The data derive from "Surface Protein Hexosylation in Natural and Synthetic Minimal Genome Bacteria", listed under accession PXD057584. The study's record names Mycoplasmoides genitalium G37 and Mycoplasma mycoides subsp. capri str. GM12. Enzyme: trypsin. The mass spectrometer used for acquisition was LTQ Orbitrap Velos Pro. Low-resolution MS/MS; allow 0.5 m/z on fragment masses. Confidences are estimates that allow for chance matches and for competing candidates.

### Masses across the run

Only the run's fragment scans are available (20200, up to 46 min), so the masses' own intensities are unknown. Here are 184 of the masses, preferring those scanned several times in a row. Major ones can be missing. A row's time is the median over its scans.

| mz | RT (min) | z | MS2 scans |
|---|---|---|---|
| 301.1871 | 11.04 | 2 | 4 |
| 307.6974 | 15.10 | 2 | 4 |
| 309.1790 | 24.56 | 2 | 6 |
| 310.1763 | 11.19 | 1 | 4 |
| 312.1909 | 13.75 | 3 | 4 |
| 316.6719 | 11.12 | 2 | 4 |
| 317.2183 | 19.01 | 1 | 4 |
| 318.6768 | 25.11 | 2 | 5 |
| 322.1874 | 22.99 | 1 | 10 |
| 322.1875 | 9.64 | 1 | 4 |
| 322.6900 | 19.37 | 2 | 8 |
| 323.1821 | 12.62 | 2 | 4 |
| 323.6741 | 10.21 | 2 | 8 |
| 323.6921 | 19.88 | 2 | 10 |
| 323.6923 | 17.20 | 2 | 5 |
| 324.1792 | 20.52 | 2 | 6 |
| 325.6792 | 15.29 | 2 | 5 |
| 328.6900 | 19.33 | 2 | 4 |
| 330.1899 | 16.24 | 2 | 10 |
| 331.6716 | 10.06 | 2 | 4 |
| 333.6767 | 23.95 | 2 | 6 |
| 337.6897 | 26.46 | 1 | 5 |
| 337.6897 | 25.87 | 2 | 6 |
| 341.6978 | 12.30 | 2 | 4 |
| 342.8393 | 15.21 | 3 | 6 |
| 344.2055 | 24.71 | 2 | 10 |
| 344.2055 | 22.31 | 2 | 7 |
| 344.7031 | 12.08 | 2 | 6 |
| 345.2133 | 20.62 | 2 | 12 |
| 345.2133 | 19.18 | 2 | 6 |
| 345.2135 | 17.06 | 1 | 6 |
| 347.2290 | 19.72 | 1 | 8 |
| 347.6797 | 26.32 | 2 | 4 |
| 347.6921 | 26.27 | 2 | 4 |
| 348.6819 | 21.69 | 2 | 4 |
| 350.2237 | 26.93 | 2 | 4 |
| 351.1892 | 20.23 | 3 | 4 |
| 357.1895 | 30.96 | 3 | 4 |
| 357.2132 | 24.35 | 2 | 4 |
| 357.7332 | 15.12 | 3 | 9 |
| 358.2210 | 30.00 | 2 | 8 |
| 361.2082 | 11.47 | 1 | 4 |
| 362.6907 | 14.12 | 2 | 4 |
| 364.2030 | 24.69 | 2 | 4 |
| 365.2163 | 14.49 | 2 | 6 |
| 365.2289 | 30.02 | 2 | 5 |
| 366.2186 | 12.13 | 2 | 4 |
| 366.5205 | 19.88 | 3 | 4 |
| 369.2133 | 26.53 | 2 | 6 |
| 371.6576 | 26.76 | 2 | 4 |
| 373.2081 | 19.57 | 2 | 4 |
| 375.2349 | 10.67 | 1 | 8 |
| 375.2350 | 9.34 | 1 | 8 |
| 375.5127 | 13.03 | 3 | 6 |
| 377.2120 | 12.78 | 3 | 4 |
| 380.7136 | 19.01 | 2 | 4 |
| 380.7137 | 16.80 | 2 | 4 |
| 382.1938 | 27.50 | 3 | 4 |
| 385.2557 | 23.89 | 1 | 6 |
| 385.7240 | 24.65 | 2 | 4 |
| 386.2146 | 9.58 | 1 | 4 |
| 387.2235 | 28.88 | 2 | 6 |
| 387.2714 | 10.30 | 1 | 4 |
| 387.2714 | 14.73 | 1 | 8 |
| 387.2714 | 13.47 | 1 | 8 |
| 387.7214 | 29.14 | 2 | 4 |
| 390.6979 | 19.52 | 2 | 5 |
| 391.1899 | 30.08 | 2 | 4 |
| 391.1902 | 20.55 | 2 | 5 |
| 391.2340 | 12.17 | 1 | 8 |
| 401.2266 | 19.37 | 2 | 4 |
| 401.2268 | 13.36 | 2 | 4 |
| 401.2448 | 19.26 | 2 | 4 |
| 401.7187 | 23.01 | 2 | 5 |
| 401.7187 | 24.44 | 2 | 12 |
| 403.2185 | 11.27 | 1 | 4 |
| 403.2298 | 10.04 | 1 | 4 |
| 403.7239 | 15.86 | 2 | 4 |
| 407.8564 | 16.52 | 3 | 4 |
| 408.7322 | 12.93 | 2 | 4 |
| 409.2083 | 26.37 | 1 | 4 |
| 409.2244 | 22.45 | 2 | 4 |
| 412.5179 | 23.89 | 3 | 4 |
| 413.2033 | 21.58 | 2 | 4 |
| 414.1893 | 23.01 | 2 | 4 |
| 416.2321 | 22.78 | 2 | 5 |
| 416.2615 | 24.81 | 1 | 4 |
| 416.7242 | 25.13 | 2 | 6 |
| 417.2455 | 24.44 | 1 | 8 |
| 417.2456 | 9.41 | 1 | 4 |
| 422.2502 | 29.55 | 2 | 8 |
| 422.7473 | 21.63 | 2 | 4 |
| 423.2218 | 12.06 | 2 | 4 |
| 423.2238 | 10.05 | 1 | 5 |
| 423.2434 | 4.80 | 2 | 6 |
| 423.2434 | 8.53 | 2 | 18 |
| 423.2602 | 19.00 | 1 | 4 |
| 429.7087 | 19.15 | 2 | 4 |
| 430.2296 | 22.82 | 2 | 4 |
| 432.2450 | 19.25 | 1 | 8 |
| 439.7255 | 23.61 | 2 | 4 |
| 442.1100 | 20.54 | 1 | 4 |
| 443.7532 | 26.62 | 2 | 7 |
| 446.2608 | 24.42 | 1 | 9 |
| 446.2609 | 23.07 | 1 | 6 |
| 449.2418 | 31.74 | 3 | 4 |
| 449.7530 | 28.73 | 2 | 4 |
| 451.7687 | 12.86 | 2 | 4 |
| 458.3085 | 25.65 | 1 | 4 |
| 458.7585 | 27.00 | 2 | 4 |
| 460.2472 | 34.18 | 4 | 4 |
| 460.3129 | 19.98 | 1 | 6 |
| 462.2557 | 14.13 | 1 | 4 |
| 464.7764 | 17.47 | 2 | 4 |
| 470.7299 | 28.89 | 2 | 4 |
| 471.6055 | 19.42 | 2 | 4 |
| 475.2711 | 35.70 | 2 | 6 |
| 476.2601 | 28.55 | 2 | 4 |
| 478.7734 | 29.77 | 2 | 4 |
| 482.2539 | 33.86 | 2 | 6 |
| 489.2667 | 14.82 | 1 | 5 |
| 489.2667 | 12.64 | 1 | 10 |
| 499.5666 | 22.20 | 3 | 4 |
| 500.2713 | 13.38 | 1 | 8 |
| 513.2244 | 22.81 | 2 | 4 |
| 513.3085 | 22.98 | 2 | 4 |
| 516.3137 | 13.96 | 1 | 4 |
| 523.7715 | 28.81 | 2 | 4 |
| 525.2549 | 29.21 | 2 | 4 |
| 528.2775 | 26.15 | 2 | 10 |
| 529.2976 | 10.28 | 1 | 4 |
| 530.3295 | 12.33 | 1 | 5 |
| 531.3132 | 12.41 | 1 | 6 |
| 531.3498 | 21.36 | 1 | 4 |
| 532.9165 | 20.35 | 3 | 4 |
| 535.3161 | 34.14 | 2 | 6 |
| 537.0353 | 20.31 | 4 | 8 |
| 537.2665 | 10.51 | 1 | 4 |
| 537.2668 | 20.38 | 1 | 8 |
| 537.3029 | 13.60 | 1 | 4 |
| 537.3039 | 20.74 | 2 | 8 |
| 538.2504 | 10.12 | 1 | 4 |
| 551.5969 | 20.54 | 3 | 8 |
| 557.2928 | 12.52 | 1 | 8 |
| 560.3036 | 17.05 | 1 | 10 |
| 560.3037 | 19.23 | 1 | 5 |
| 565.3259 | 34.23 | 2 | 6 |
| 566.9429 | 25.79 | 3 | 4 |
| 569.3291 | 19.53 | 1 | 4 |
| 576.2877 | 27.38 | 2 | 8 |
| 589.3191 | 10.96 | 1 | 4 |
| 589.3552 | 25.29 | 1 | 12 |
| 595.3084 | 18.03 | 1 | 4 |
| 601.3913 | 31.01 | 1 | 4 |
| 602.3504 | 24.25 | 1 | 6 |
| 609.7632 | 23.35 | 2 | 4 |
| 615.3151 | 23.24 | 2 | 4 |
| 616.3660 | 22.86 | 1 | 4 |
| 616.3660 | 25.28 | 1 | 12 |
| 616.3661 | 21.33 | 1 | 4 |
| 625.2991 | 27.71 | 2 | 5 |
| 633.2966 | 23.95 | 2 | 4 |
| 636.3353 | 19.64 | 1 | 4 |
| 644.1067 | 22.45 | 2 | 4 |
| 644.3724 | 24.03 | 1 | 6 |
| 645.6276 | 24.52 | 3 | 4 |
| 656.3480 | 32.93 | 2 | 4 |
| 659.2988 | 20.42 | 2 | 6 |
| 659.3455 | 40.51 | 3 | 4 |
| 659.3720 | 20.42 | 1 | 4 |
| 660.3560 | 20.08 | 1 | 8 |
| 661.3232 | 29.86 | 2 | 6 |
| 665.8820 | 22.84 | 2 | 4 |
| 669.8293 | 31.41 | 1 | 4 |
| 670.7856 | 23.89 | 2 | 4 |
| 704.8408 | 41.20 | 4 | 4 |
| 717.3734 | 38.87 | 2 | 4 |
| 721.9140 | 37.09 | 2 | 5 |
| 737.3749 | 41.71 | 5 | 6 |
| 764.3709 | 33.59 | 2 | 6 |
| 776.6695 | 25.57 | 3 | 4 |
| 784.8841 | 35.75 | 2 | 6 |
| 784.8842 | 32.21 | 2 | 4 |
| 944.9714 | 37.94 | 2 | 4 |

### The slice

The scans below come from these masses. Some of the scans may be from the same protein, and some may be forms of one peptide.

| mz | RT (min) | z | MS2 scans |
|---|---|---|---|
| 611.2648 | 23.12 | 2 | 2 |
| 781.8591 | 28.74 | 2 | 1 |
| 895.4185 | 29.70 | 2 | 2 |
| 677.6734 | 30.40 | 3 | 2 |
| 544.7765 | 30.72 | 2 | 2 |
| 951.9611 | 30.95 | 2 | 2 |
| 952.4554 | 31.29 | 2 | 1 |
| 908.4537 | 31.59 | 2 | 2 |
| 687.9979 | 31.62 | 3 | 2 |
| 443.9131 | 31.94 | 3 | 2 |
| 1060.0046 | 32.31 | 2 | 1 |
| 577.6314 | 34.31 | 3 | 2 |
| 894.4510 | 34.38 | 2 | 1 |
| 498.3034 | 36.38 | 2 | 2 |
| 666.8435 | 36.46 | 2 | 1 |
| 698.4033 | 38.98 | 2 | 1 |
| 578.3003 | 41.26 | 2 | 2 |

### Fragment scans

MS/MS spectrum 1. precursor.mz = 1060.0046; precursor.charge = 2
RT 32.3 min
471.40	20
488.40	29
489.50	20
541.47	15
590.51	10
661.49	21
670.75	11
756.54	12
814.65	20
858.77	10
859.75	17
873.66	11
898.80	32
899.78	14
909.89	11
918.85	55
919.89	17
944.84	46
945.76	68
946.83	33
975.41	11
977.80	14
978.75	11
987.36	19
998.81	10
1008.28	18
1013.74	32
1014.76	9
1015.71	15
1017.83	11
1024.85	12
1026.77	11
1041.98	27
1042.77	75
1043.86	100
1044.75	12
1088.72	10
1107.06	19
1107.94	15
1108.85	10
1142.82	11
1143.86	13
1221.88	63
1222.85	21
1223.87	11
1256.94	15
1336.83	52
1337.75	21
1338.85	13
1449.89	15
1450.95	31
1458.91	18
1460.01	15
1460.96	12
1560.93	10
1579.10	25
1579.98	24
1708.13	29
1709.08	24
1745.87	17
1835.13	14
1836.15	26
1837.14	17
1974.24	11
Explained peaks:
590.51  y5
661.49  y6
977.80  y9
1221.88  y11
1336.83  y12
1449.89  y13
1579.10  y14
1708.13  y15
1836.15  y16
918.85  y16^2
975.41  y17^2
541.47  b4
670.75  b5
898.80  b7
1013.74  b8
1142.82  b9
1256.94  b10
1458.91  b12
987.36  b17^2
1088.72  y10-H2O
1560.93  y14-H2O
909.89  y16-H2O^2
899.78  b7 isotope
1014.76  b8 isotope
1222.85  y11 isotope
1337.75  y12 isotope
1460.01  b12 isotope
1579.98  y14 isotope
1709.08  y15 isotope
1837.14  y16 isotope
ID: [Carbamidomethyl]-IIKEELDDENSDASQLDK
Confidence in the match: 80%
Source protein: Lon protease (lon, Q6MTF4, Mycoplasma mycoides), if the peptide is right

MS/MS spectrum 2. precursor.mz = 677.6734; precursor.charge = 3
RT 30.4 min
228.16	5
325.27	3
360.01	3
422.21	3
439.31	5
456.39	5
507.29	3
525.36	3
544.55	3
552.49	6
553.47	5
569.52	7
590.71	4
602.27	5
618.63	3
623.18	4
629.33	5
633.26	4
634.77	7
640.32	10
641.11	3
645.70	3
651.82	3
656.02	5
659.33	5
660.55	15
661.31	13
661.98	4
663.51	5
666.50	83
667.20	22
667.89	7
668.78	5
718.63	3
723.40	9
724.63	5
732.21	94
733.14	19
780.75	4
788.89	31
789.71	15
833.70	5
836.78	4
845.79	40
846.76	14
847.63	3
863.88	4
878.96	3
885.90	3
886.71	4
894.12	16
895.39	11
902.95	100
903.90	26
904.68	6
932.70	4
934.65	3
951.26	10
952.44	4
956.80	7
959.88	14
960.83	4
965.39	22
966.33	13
Explained peaks:
732.21  y13^2
788.89  y14^2
845.79  y15^2
959.88  y17^2
640.32  y17^3
228.16  b2
ID: LNNNLNNNSTVDSEINKK
Confidence in the match: 90%
Source protein: Lon protease (lon, Q6MTF4, Mycoplasma mycoides)

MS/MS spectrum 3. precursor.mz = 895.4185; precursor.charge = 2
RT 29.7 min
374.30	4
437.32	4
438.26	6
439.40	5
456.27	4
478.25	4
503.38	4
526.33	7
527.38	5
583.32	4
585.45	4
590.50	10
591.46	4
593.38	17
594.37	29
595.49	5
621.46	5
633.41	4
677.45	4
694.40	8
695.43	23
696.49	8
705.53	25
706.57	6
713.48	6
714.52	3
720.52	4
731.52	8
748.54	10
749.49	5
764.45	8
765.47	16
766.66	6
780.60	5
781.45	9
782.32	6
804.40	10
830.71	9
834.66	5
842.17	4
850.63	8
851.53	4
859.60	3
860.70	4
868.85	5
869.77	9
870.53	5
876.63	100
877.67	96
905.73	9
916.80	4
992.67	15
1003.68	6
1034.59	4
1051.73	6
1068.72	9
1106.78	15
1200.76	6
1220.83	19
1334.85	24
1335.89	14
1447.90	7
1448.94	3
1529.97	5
Explained peaks:
374.30  y3
503.38  y4
590.50  y5
705.53  y6
804.40  y7
905.73  y8
992.67  y9
1106.78  y10
1220.83  y11
1334.85  y12
1447.90  y13
456.27  b4
1200.76  b11
1529.97  b14
438.26  b4-H2O
780.60  b7-H2O
781.45  b7-NH3
1068.72  b10-NH3
591.46  y5 isotope
706.57  y6 isotope
1335.89  y12 isotope
1448.94  y13 isotope
ID: NNNLNNNSTVDSEINK
Confidence in the match: 99%
Source protein: Lon protease (lon, Q6MTF4, Mycoplasma mycoides)

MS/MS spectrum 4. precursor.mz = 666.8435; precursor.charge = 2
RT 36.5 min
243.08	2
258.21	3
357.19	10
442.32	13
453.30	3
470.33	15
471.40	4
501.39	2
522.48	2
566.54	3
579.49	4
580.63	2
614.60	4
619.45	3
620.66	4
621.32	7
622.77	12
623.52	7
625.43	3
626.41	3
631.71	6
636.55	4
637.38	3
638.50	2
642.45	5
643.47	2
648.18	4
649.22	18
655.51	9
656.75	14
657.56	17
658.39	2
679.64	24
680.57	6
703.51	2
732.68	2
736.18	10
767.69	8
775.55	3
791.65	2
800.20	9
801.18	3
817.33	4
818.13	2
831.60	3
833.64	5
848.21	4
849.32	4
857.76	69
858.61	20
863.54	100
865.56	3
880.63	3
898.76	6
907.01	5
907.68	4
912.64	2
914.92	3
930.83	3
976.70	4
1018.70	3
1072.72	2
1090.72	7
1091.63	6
Explained peaks:
566.54  y4
863.54  y7
976.70  y8
1090.72  y9
357.19  b3
470.33  b4
767.69  b7
880.63  b8
619.45  y5-H2O
1072.72  y9-H2O
442.32  a4
471.40  b4 isotope
1091.63  y9 isotope
ID: IENIPEALYDR
Confidence in the match: 98%
Source protein: Lon protease (lon, Q6MTF4, Mycoplasma mycoides)

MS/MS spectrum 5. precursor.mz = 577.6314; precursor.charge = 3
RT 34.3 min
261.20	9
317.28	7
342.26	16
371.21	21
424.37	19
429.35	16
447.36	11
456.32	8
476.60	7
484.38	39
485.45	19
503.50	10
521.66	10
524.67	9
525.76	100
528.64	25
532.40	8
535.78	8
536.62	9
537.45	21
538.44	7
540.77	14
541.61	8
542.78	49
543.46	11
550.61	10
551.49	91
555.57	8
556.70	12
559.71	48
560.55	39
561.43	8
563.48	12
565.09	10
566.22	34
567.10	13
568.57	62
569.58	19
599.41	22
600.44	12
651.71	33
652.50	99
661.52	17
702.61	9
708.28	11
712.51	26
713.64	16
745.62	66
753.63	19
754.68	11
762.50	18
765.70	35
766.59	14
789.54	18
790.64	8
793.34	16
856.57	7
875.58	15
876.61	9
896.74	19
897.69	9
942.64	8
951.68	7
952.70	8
Explained peaks:
532.40  y4
661.52  y5
762.50  y6
875.58  y7
559.71  y9^2
745.62  y12^2
484.38  b4
856.57  b7
535.78  b9^2
951.68  b8-H2O
952.70  b8-NH3
476.60  b8-H2O^2
456.32  a4
876.61  y7 isotope
ID: KILEEDQLTEDELR
Confidence in the match: 90%
Source protein: Lon protease (lon, Q6MTF4, Mycoplasma mycoides)

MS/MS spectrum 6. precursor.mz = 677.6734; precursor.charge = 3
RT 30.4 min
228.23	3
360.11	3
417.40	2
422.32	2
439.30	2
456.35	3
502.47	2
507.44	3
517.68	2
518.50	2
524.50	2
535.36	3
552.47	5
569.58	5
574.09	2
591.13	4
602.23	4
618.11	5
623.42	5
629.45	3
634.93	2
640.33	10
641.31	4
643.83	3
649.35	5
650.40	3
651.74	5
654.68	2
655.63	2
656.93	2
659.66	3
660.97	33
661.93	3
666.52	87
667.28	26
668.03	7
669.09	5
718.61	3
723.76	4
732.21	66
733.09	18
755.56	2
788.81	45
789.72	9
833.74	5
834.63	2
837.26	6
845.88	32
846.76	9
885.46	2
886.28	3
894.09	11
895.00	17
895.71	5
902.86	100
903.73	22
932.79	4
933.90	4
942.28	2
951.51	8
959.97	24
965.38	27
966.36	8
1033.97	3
The same precursor as scan 2 and at about the same time. Recurring here: that scan's b2, y13^2, y14^2, y15^2 and y17^3.
Explained peaks:
732.21  y13^2
788.81  y14^2
845.88  y15^2
902.86  y16^2
640.33  y17^3
228.23  b2
ID: LNNNLNNNSTVDSEINKK
Confidence in the match: 99%
Source protein: Lon protease (lon, Q6MTF4, Mycoplasma mycoides)

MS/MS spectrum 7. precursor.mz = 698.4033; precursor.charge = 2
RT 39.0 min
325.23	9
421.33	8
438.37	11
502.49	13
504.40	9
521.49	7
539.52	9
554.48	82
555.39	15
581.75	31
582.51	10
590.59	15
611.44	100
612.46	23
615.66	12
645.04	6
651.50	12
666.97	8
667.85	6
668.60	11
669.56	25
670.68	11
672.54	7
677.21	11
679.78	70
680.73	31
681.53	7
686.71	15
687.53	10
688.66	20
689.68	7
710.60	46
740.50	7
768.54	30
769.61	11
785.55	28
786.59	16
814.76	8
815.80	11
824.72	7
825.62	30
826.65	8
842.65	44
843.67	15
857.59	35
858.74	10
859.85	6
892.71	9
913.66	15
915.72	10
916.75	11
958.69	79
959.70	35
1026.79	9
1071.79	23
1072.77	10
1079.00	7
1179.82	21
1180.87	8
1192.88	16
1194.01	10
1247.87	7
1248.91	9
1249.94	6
Explained peaks:
554.48  y6
611.44  y7
710.60  y8
857.59  y9
958.69  y10
1071.79  y11
325.23  b3
438.37  b4
539.52  b5
785.55  b7
842.65  b8
1192.88  b12
521.49  b5-H2O
668.60  b6-H2O
824.72  b8-H2O
555.39  y6 isotope
612.46  y7 isotope
786.59  b7 isotope
843.67  b8 isotope
858.74  y9 isotope
959.70  y10 isotope
1072.77  y11 isotope
1194.01  b12 isotope
ID: [Carbamidomethyl]-GPIITFVGPPGVGK
Confidence in the match: 60%
Source protein: Lon protease (lon, Q6MTF4, Mycoplasma mycoides), if the peptide is right

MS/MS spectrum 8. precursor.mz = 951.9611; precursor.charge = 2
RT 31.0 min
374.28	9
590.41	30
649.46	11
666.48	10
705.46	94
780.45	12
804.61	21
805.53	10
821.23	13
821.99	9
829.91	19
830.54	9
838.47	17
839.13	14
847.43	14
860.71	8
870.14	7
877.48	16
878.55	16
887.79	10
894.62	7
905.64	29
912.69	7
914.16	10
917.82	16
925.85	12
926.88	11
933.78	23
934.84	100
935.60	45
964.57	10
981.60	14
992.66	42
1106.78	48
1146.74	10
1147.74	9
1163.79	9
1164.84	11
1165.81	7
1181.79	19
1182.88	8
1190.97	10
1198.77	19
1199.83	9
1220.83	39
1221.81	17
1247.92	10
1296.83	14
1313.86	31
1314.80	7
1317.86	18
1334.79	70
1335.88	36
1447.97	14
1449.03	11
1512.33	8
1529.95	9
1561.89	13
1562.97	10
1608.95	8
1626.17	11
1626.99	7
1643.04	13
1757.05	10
Against scan 3, this peptide measures about 113.09 Da heavier. The peaks in common include that scan's y6, y7, y8, y9, y10, y11, y12 and y13. Moved by the same mass: scan 3's b11 to 1313.86 (b12 here), b14 to 1643.04 (b15 here).
Explained peaks:
374.28  y3
590.41  y5
705.46  y6
804.61  y7
905.64  y8
992.66  y9
1106.78  y10
1220.83  y11
1334.79  y12
1447.97  y13
1561.89  y14
1198.77  b11
1313.86  b12
1529.95  b14
1643.04  b15
1757.05  b16
1317.86  y12-NH3
666.48  b6-NH3
780.45  b7-NH3
894.62  b8-NH3
981.60  b9-NH3
1181.79  b11-NH3
1296.83  b12-NH3
805.53  y7 isotope
1182.88  b11-NH3 isotope
1199.83  b11 isotope
1221.81  y11 isotope
1314.80  b12 isotope
1335.88  y12 isotope
1449.03  y13 isotope
1562.97  y14 isotope
ID: LNNNLNNNSTVDSEINK
Confidence in the match: 99%
Source protein: Lon protease (lon, Q6MTF4, Mycoplasma mycoides)

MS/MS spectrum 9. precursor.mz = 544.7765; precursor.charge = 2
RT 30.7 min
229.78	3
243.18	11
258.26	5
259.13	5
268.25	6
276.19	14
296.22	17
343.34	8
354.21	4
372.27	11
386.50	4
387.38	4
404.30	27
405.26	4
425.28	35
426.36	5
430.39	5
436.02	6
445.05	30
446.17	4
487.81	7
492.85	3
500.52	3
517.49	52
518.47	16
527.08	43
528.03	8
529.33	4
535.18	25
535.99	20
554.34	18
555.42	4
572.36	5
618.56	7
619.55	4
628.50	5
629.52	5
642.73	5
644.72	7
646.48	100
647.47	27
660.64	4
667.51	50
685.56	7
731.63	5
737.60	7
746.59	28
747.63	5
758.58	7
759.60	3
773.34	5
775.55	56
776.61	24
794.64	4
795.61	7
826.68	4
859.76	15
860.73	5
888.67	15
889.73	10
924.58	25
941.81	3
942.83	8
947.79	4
Explained peaks:
276.19  y2
404.30  y3
517.49  y4
646.48  y5
775.55  y6
888.67  y7
445.05  y7^2
572.36  b5
685.56  b6
258.26  y2-H2O
628.50  y5-H2O
758.58  y6-NH3
296.22  b3-H2O
425.28  b4-H2O
554.34  b5-H2O
667.51  b6-H2O
795.61  b7-H2O
924.58  b8-H2O
405.26  y3 isotope
426.36  b4-H2O isotope
518.47  y4 isotope
555.42  b5-H2O isotope
647.47  y5 isotope
759.60  y6-NH3 isotope
776.61  y6 isotope
889.73  y7 isotope
ID: EALEELQEK
Confidence in the match: 99%
Source protein: Lon protease (lon, Q6MTF4, Mycoplasma mycoides)

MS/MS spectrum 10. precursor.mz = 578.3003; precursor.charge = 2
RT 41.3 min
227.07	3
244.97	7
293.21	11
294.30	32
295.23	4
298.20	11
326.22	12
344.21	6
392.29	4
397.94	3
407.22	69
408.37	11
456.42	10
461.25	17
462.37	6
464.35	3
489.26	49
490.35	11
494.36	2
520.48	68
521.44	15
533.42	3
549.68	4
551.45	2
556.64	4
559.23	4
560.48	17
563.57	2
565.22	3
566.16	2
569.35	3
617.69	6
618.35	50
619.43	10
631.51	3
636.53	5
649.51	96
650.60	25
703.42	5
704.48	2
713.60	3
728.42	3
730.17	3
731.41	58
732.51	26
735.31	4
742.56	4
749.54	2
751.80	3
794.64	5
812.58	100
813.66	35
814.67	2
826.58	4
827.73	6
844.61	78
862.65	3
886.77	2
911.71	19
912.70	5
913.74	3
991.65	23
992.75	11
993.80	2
Explained peaks:
294.30  y2
520.48  y4
649.51  y5
812.58  y6
911.71  y7
456.42  y7^2
344.21  b3
749.54  b6
862.65  b7
631.51  y5-H2O
794.64  y6-H2O
227.07  b2-H2O
326.22  b3-H2O
489.26  b4-H2O
618.35  b5-H2O
731.41  b6-H2O
844.61  b7-H2O
991.65  b8-H2O
407.22  y3 or y6^2
569.35  precursor-H2O^2
490.35  b4-H2O isotope
521.44  y4 isotope
619.43  b5-H2O isotope
650.60  y5 isotope
732.51  b6-H2O isotope
813.66  y6 isotope
912.70  y7 isotope
992.75  b8-H2O isotope
ID: EDVYEIIFK
Confidence in the match: 99%
Source protein: Lon protease (lon, Q6MTF4, Mycoplasma mycoides)

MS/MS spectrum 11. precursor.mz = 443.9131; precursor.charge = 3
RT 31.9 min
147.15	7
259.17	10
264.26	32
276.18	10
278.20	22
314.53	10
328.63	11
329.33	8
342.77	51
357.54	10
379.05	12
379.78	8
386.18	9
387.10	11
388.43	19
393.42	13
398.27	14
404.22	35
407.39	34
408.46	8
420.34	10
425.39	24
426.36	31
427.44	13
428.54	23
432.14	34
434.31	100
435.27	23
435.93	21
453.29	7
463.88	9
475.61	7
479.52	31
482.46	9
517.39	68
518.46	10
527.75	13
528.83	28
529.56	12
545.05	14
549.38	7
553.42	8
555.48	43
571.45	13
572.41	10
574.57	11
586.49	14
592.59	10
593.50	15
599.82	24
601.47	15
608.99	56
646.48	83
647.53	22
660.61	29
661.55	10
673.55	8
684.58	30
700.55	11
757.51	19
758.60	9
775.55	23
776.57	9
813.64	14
Compared with scan 9, the neutral mass is about 241.18 Da heavier. The peaks in common include scan 9's y2, y3, y4, y5 and y6. Shifted by that mass: that scan's b5 to 813.64 (b7 here).
Explained peaks:
147.15  y1
276.18  y2
404.22  y3
517.39  y4
646.48  y5
775.55  y6
388.43  y6^2
545.05  y9^2
608.99  y10^2
555.48  b5
278.20  b5^2
684.58  b6
342.77  b6^2
813.64  b7
407.39  b7^2
463.88  b8^2
592.59  b10^2
425.39  b4-NH3
518.46  y4 isotope
647.53  y5 isotope
776.57  y6 isotope
ID: IKEALEELQEK
Confidence in the match: 99%
Source protein: Lon protease (lon, Q6MTF4, Mycoplasma mycoides)

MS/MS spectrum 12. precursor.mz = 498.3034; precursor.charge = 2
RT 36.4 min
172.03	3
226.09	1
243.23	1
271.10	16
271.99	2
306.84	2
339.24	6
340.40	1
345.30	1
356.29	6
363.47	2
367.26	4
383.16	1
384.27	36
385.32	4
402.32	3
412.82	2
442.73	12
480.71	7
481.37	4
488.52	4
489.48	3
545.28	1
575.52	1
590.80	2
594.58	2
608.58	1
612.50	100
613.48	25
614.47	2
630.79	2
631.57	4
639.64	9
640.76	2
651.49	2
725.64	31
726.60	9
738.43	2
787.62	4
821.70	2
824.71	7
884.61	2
Explained peaks:
402.32  y4
612.50  y6
725.64  y7
363.47  y7^2
824.71  y8
172.03  b2
271.10  b3
384.27  b4
481.37  b5
594.58  b6
367.26  b4-NH3
356.29  a4
613.48  y6 isotope
726.60  y7 isotope
ID: GNVLPIGGLR
Confidence in the match: 99%
Source protein: Lon protease (lon, Q6MTF4, Mycoplasma mycoides)

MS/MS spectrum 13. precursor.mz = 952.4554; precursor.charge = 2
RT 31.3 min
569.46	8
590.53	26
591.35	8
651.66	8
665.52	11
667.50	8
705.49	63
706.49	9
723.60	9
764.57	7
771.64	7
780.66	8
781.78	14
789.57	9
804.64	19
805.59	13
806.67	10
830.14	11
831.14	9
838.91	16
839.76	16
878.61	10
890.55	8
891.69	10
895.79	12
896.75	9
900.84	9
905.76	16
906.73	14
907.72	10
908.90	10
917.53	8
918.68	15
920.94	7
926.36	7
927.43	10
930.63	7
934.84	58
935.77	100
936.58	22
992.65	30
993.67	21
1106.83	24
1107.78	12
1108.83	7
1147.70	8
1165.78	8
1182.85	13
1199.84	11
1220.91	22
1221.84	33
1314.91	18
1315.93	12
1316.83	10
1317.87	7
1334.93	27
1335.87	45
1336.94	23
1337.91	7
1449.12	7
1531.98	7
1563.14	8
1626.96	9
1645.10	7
Explained peaks:
590.53  y5
705.49  y6
804.64  y7
905.76  y8
992.65  y9
1221.84  y11
1335.87  y12
1449.12  y13
1563.14  y14
569.46  b5
1199.84  b11
1314.91  b12
665.52  b6-H2O
780.66  b7-NH3
1182.85  b11-NH3
1626.96  b15-NH3
591.35  y5 isotope
706.49  y6 isotope
805.59  y7 isotope
993.67  y9 isotope
1315.93  b12 isotope
1336.94  y12 isotope
ID: LNNNLNNN[Deamidated]STVDSEINK
Confidence in the match: 40%
Other candidates: LNNNLNN[Deamidated]NSTVDSEINK, probability 25%; LNNNLN[Deamidated]NNSTVDSEINK, probability 25%
Source protein: Lon protease (lon, Q6MTF4, Mycoplasma mycoides)

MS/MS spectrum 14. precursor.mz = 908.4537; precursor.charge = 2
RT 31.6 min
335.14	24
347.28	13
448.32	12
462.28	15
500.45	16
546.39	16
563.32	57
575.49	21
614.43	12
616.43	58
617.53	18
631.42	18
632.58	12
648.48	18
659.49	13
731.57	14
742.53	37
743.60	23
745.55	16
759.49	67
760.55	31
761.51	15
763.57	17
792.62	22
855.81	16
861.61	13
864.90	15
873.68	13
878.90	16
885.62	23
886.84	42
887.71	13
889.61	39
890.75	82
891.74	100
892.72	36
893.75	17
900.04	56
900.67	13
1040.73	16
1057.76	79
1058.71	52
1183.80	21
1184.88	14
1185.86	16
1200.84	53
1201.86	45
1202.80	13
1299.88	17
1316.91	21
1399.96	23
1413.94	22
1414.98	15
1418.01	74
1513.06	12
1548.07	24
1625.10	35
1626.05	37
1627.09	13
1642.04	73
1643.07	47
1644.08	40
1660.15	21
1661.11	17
Explained peaks:
616.43  y5
745.55  y6
1057.76  y10
1185.86  y11
1316.91  y12
1418.01  y13
1660.15  y15
500.45  b4
631.42  b5
759.49  b6
1200.84  b11
1299.88  b12
1413.94  b13
1513.06  b14
1642.04  b15
1040.73  y10-NH3
1399.96  y13-H2O
614.43  b5-NH3
742.53  b6-NH3
1183.80  b11-NH3
731.57  a6
885.62  y8-H2O or a8
617.53  y5 isotope
743.60  b6-NH3 isotope
760.55  b6 isotope
1058.71  y10 isotope
1184.88  b11-NH3 isotope
1201.86  b11 isotope
1414.98  b13 isotope
1643.07  b15 isotope
1661.11  y15 isotope
ID: RIETMQPGSAEVNVER
Confidence in the match: 99%
Source protein: Lon protease (lon, Q6MTF4, Mycoplasma mycoides)

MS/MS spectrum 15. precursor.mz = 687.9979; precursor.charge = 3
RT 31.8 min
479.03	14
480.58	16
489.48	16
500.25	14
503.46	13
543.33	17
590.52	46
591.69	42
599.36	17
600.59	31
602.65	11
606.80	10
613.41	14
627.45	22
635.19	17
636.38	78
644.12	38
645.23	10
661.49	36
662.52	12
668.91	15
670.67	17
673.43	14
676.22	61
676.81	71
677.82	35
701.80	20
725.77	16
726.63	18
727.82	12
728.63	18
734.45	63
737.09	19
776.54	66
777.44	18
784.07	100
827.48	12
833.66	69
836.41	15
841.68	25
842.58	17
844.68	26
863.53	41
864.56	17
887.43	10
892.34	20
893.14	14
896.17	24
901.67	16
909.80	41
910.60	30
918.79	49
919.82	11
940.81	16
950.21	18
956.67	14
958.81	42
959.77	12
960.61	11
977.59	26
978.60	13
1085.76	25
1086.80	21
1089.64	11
Explained peaks:
503.46  y4
590.52  y5
661.49  y6
776.54  y7
863.53  y8
977.59  y9
489.48  y9^2
668.91  y12^2
918.79  y16^2
613.41  b5
726.63  b6
841.68  b7
956.67  b8
479.03  b8^2
1085.76  b9
543.33  b9^2
600.59  b10^2
644.12  b11^2
737.09  b13^2
844.68  b15^2
958.81  b17^2
662.52  y6 isotope
777.44  y7 isotope
842.58  b7 isotope
864.56  y8 isotope
978.60  y9 isotope
1086.80  b9 isotope
ID: IIKEELDDENSDASQLDK
Confidence in the match: 99%
Source protein: Lon protease (lon, Q6MTF4, Mycoplasma mycoides)

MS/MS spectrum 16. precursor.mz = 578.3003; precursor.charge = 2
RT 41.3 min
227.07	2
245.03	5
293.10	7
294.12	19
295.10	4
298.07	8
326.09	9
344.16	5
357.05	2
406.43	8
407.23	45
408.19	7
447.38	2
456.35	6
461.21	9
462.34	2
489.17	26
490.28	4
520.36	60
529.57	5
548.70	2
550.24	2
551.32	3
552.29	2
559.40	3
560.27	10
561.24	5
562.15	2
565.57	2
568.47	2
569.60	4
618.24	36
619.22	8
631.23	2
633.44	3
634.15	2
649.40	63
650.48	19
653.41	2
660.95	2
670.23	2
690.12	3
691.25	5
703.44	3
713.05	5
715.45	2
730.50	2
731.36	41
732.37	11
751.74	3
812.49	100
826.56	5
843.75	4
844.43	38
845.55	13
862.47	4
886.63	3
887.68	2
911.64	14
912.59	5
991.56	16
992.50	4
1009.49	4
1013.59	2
The same precursor as scan 10 and at about the same time. Shared peaks include scan 10's b3, b7, y2, y4, y5, y6, y7 and y7^2.
Explained peaks:
294.12  y2
407.23  y3
520.36  y4
649.40  y5
812.49  y6
911.64  y7
456.35  y7^2
245.03  b2
344.16  b3
862.47  b7
227.07  b2-H2O
326.09  b3-H2O
489.17  b4-H2O
618.24  b5-H2O
731.36  b6-H2O
844.43  b7-H2O
991.56  b8-H2O
408.19  y3 isotope
490.28  b4-H2O isotope
619.22  b5-H2O isotope
650.48  y5 isotope
732.37  b6-H2O isotope
845.55  b7-H2O isotope
912.59  y7 isotope
992.50  b8-H2O isotope
ID: EDVYEIIFK
Confidence in the match: 99%
Source protein: Lon protease (lon, Q6MTF4, Mycoplasma mycoides)

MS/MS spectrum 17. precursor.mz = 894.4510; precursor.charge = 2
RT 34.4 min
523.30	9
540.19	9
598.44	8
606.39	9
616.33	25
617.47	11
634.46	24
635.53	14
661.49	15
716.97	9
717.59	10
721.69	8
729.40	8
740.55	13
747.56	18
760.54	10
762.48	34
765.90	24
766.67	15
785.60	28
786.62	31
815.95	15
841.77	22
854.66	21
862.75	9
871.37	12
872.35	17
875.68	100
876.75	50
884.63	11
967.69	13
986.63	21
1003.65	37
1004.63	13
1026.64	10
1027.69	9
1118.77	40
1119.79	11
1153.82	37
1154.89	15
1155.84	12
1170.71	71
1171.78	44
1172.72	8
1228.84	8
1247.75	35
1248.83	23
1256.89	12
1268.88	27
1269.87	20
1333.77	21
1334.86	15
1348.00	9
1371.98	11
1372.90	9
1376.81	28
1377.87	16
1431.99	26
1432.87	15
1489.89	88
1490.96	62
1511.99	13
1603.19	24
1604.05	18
Compared with scan 5, the neutral mass is about 57.02 Da heavier. Recurring here: scan 5's y5, y6 and y7.
Explained peaks:
661.49  y5
762.48  y6
875.68  y7
1003.65  y8
1118.77  y9
1247.75  y10
1376.81  y11
1489.89  y12
785.60  b6
1026.64  b8
1256.89  b10
1371.98  b11
986.63  y8-NH3
1228.84  a10
876.75  y7 isotope
1004.63  y8 isotope
1119.79  y9 isotope
1248.83  y10 isotope
1372.90  b11 isotope
1377.87  y11 isotope
1490.96  y12 isotope
ID: [Carbamidomethyl]-KILEEDQLTEDELR
Confidence in the match: 75%
Other candidates: K[Carbamidomethyl]ILEEDQLTEDELR, probability 10%
Source protein: Lon protease (lon, Q6MTF4, Mycoplasma mycoides)

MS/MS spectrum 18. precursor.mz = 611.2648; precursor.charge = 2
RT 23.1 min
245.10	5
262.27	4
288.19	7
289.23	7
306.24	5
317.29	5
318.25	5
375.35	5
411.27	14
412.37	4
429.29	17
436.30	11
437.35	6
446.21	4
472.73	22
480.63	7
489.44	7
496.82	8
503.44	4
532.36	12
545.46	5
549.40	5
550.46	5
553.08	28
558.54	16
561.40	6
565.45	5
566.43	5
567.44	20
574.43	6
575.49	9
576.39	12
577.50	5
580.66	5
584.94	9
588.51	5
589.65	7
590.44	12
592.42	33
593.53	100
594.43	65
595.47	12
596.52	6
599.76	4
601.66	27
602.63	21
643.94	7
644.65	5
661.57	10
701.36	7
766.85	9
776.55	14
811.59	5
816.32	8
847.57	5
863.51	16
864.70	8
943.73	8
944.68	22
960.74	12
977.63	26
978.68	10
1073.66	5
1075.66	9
Relative to scan 15, the neutral mass is about 840.46 Da lighter. Recurring here: scan 15's y4, y5, y6, y7, y8, y9 and y9^2.
Explained peaks:
262.27  y2
375.35  y3
503.44  y4
590.44  y5
661.57  y6
776.55  y7
863.51  y8
977.63  y9
489.44  y9^2
446.21  b4
561.40  b5
847.57  b8
1075.66  b10
429.29  b4-NH3
701.36  b7-H2O
864.70  y8 isotope
978.68  y9 isotope
ID: DENSDASQLDK
Confidence in the match: 99%
Source protein: Lon protease (lon, Q6MTF4, Mycoplasma mycoides)

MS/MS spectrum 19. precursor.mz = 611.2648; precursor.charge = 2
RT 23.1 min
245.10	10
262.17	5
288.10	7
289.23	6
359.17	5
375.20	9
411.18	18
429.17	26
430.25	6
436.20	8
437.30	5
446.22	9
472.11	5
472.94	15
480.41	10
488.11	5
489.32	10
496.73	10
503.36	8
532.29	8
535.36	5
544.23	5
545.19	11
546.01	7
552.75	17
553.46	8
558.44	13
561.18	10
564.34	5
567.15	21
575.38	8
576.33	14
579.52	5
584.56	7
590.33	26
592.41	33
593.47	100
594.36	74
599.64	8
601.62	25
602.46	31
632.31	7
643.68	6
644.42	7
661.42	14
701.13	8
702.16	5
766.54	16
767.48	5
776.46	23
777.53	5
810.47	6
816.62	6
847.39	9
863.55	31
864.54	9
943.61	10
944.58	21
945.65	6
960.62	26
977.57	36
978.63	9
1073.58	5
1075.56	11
The same precursor as scan 18 and at about the same time. The peaks in common include that scan's y3, y4, y5, y6, y7, y8, y9 and y9^2.
Explained peaks:
262.17  y2
375.20  y3
503.36  y4
590.33  y5
661.42  y6
776.46  y7
863.55  y8
977.57  y9
489.32  y9^2
245.10  b2
359.17  b3
446.22  b4
561.18  b5
632.31  b6
847.39  b8
1075.56  b10
644.42  y6-NH3
429.17  b4-NH3
544.23  b5-NH3
960.62  b9 or y9-NH3
602.46  precursor-H2O^2
430.25  b4-NH3 isotope
777.53  y7 isotope
864.54  y8 isotope
978.63  y9 isotope
ID: DENSDASQLDK
Confidence in the match: 99%
Source protein: Lon protease (lon, Q6MTF4, Mycoplasma mycoides)

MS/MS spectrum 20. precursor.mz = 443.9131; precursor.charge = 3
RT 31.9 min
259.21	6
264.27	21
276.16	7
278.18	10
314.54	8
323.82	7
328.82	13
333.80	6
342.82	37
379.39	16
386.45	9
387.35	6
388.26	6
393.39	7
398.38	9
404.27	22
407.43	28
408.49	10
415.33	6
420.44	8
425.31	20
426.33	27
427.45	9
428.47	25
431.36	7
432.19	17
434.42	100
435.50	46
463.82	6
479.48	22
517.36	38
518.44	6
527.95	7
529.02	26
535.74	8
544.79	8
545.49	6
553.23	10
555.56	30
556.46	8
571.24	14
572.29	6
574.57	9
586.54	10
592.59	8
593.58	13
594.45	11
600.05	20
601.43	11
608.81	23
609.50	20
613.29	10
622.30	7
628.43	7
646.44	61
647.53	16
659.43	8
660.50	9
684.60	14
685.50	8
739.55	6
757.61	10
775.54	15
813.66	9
The same precursor as scan 11 and at about the same time. Shared peaks include scan 11's b10^2, y2, y3, y4, y5, y6, y6^2 and y9^2.
Explained peaks:
276.16  y2
404.27  y3
517.36  y4
646.44  y5
323.82  y5^2
775.54  y6
388.26  y6^2
544.79  y9^2
684.60  b6
342.82  b6^2
407.43  b7^2
463.82  b8^2
527.95  b9^2
592.59  b10^2
628.43  y5-H2O
425.31  b4-NH3
333.80  b6-H2O^2
518.44  y4 isotope
647.53  y5 isotope
685.50  b6 isotope
ID: IKEALEELQEK
Confidence in the match: 99%
Source protein: Lon protease (lon, Q6MTF4, Mycoplasma mycoides)

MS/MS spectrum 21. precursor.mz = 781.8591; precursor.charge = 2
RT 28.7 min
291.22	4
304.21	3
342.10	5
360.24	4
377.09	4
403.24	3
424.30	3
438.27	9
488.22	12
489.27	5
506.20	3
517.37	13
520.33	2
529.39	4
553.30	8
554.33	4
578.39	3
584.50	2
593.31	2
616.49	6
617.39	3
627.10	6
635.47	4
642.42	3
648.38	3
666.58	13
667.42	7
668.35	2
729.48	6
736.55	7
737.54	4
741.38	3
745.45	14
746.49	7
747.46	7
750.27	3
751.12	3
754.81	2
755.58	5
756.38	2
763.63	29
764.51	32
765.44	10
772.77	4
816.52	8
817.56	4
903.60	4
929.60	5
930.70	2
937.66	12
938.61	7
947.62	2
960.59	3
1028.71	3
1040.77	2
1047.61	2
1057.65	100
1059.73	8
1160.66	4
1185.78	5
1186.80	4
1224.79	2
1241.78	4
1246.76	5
Compared with scan 14, this peptide measures about 253.19 Da lighter. The peaks in common include scan 14's y5, y6, y10 and y11. Moved by the same mass: scan 14's b6 to 506.20 (b4 here), b11 to 947.62 (b9 here), b13 to 1160.66 (b11 here).
Explained peaks:
304.21  y2
403.24  y3
517.37  y4
616.49  y5
745.45  y6
816.52  y7
903.60  y8
960.59  y9
1057.65  y10
529.39  y10^2
1185.78  y11
506.20  b4
947.62  b9
1160.66  b11
360.24  b3-H2O
488.22  b4-H2O
642.42  b6-H2O
729.48  b7-H2O
617.39  y5 isotope
746.49  y6 isotope
817.56  y7 isotope
1186.80  y11 isotope
ID: ETM[Oxidation]QPGSAEVNVER
Confidence in the match: 99%
Source protein: Lon protease (lon, Q6MTF4, Mycoplasma mycoides)

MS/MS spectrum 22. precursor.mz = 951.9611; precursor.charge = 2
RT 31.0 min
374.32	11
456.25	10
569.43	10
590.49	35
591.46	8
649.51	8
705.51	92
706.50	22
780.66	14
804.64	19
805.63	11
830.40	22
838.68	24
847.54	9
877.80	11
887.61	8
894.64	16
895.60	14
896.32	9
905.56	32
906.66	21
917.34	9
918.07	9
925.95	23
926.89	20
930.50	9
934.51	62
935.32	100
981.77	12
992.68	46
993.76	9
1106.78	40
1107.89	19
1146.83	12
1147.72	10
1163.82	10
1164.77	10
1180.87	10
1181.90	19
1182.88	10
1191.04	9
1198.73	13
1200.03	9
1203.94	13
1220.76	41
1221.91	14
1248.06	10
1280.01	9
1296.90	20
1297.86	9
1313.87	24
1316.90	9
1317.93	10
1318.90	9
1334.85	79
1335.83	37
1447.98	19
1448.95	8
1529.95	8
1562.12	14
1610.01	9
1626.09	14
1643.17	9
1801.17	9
The same precursor as scan 8 and at about the same time. Shared peaks include scan 8's y6, y7, y8, y9, y10, y11, y12 and y13.
Explained peaks:
374.32  y3
590.49  y5
705.51  y6
804.64  y7
905.56  y8
992.68  y9
1106.78  y10
1220.76  y11
1334.85  y12
1447.98  y13
838.68  y15^2
569.43  b5
1198.73  b11
1313.87  b12
1529.95  b14
887.61  y8-H2O
780.66  b7-NH3
894.64  b8-NH3
591.46  y5 isotope
706.50  y6 isotope
805.63  y7 isotope
906.66  y8 isotope
993.76  y9 isotope
1107.89  y10 isotope
1221.91  y11 isotope
1335.83  y12 isotope
1448.95  y13 isotope
ID: LNNNLNNNSTVDSEINK
Confidence in the match: 99%
Source protein: Lon protease (lon, Q6MTF4, Mycoplasma mycoides)

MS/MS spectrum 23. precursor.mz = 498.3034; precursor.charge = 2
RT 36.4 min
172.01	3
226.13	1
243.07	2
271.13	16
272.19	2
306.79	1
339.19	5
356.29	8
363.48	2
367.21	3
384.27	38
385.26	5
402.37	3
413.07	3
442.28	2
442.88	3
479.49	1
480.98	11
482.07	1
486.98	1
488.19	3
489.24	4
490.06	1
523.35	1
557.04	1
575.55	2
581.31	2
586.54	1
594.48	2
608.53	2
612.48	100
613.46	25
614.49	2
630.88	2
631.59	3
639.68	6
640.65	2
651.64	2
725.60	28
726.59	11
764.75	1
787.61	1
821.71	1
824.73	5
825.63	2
The same precursor as scan 12 and at about the same time. Shared peaks include scan 12's b2, b3, b4, y4, y6, y7 and y8.
Explained peaks:
402.37  y4
612.48  y6
725.60  y7
824.73  y8
413.07  y8^2
172.01  b2
271.13  b3
384.27  b4
367.21  b4-NH3
243.07  a3
356.29  a4
613.46  y6 isotope
726.59  y7 isotope
825.63  y8 isotope
ID: GNVLPIGGLR
Confidence in the match: 99%
Source protein: Lon protease (lon, Q6MTF4, Mycoplasma mycoides)

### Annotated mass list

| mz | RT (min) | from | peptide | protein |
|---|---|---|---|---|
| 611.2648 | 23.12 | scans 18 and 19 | DENSDASQLDK | lon |
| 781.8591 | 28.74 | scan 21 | ETM[Oxidation]QPGSAEVNVER | lon |
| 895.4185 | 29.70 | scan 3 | NNNLNNNSTVDSEINK | lon |
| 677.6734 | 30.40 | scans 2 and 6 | LNNNLNNNSTVDSEINKK | lon |
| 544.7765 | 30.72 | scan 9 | EALEELQEK | lon |
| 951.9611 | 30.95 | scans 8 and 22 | LNNNLNNNSTVDSEINK | lon |
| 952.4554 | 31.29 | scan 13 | LNNNLNNN[Deamidated]STVDSEINK (site uncertain) | lon |
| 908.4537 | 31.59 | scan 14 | RIETMQPGSAEVNVER | lon |
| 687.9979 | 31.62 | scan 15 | IIKEELDDENSDASQLDK | lon |
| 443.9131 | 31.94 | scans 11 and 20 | IKEALEELQEK | lon |
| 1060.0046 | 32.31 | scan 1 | [Carbamidomethyl]-IIKEELDDENSDASQLDK (uncertain) | lon, if the peptide is right |
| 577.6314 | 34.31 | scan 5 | KILEEDQLTEDELR | lon |
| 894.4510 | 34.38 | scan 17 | [Carbamidomethyl]-KILEEDQLTEDELR (site uncertain) | lon |
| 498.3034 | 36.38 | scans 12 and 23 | GNVLPIGGLR | lon |
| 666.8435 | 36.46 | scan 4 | IENIPEALYDR | lon |
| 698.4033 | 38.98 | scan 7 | [Carbamidomethyl]-GPIITFVGPPGVGK (uncertain) | lon, if the peptide is right |
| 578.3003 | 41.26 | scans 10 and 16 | EDVYEIIFK | lon |

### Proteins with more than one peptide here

- Scans 2, 3, 4, 5, 6, 8, 9, 10, 11, 12, 13, 14, 15, 16, 17, 18, 19, 20, 21, 22 and 23: 13 peptides of Lon protease (lon, Q6MTF4, Mycoplasma mycoides). These scans cover residues 140-150, 219-236, 256-273, 297-312, 495-505, 530-543, 731-740 and 784-792 of its 796 residues. Scans 1 and 7 may belong here too.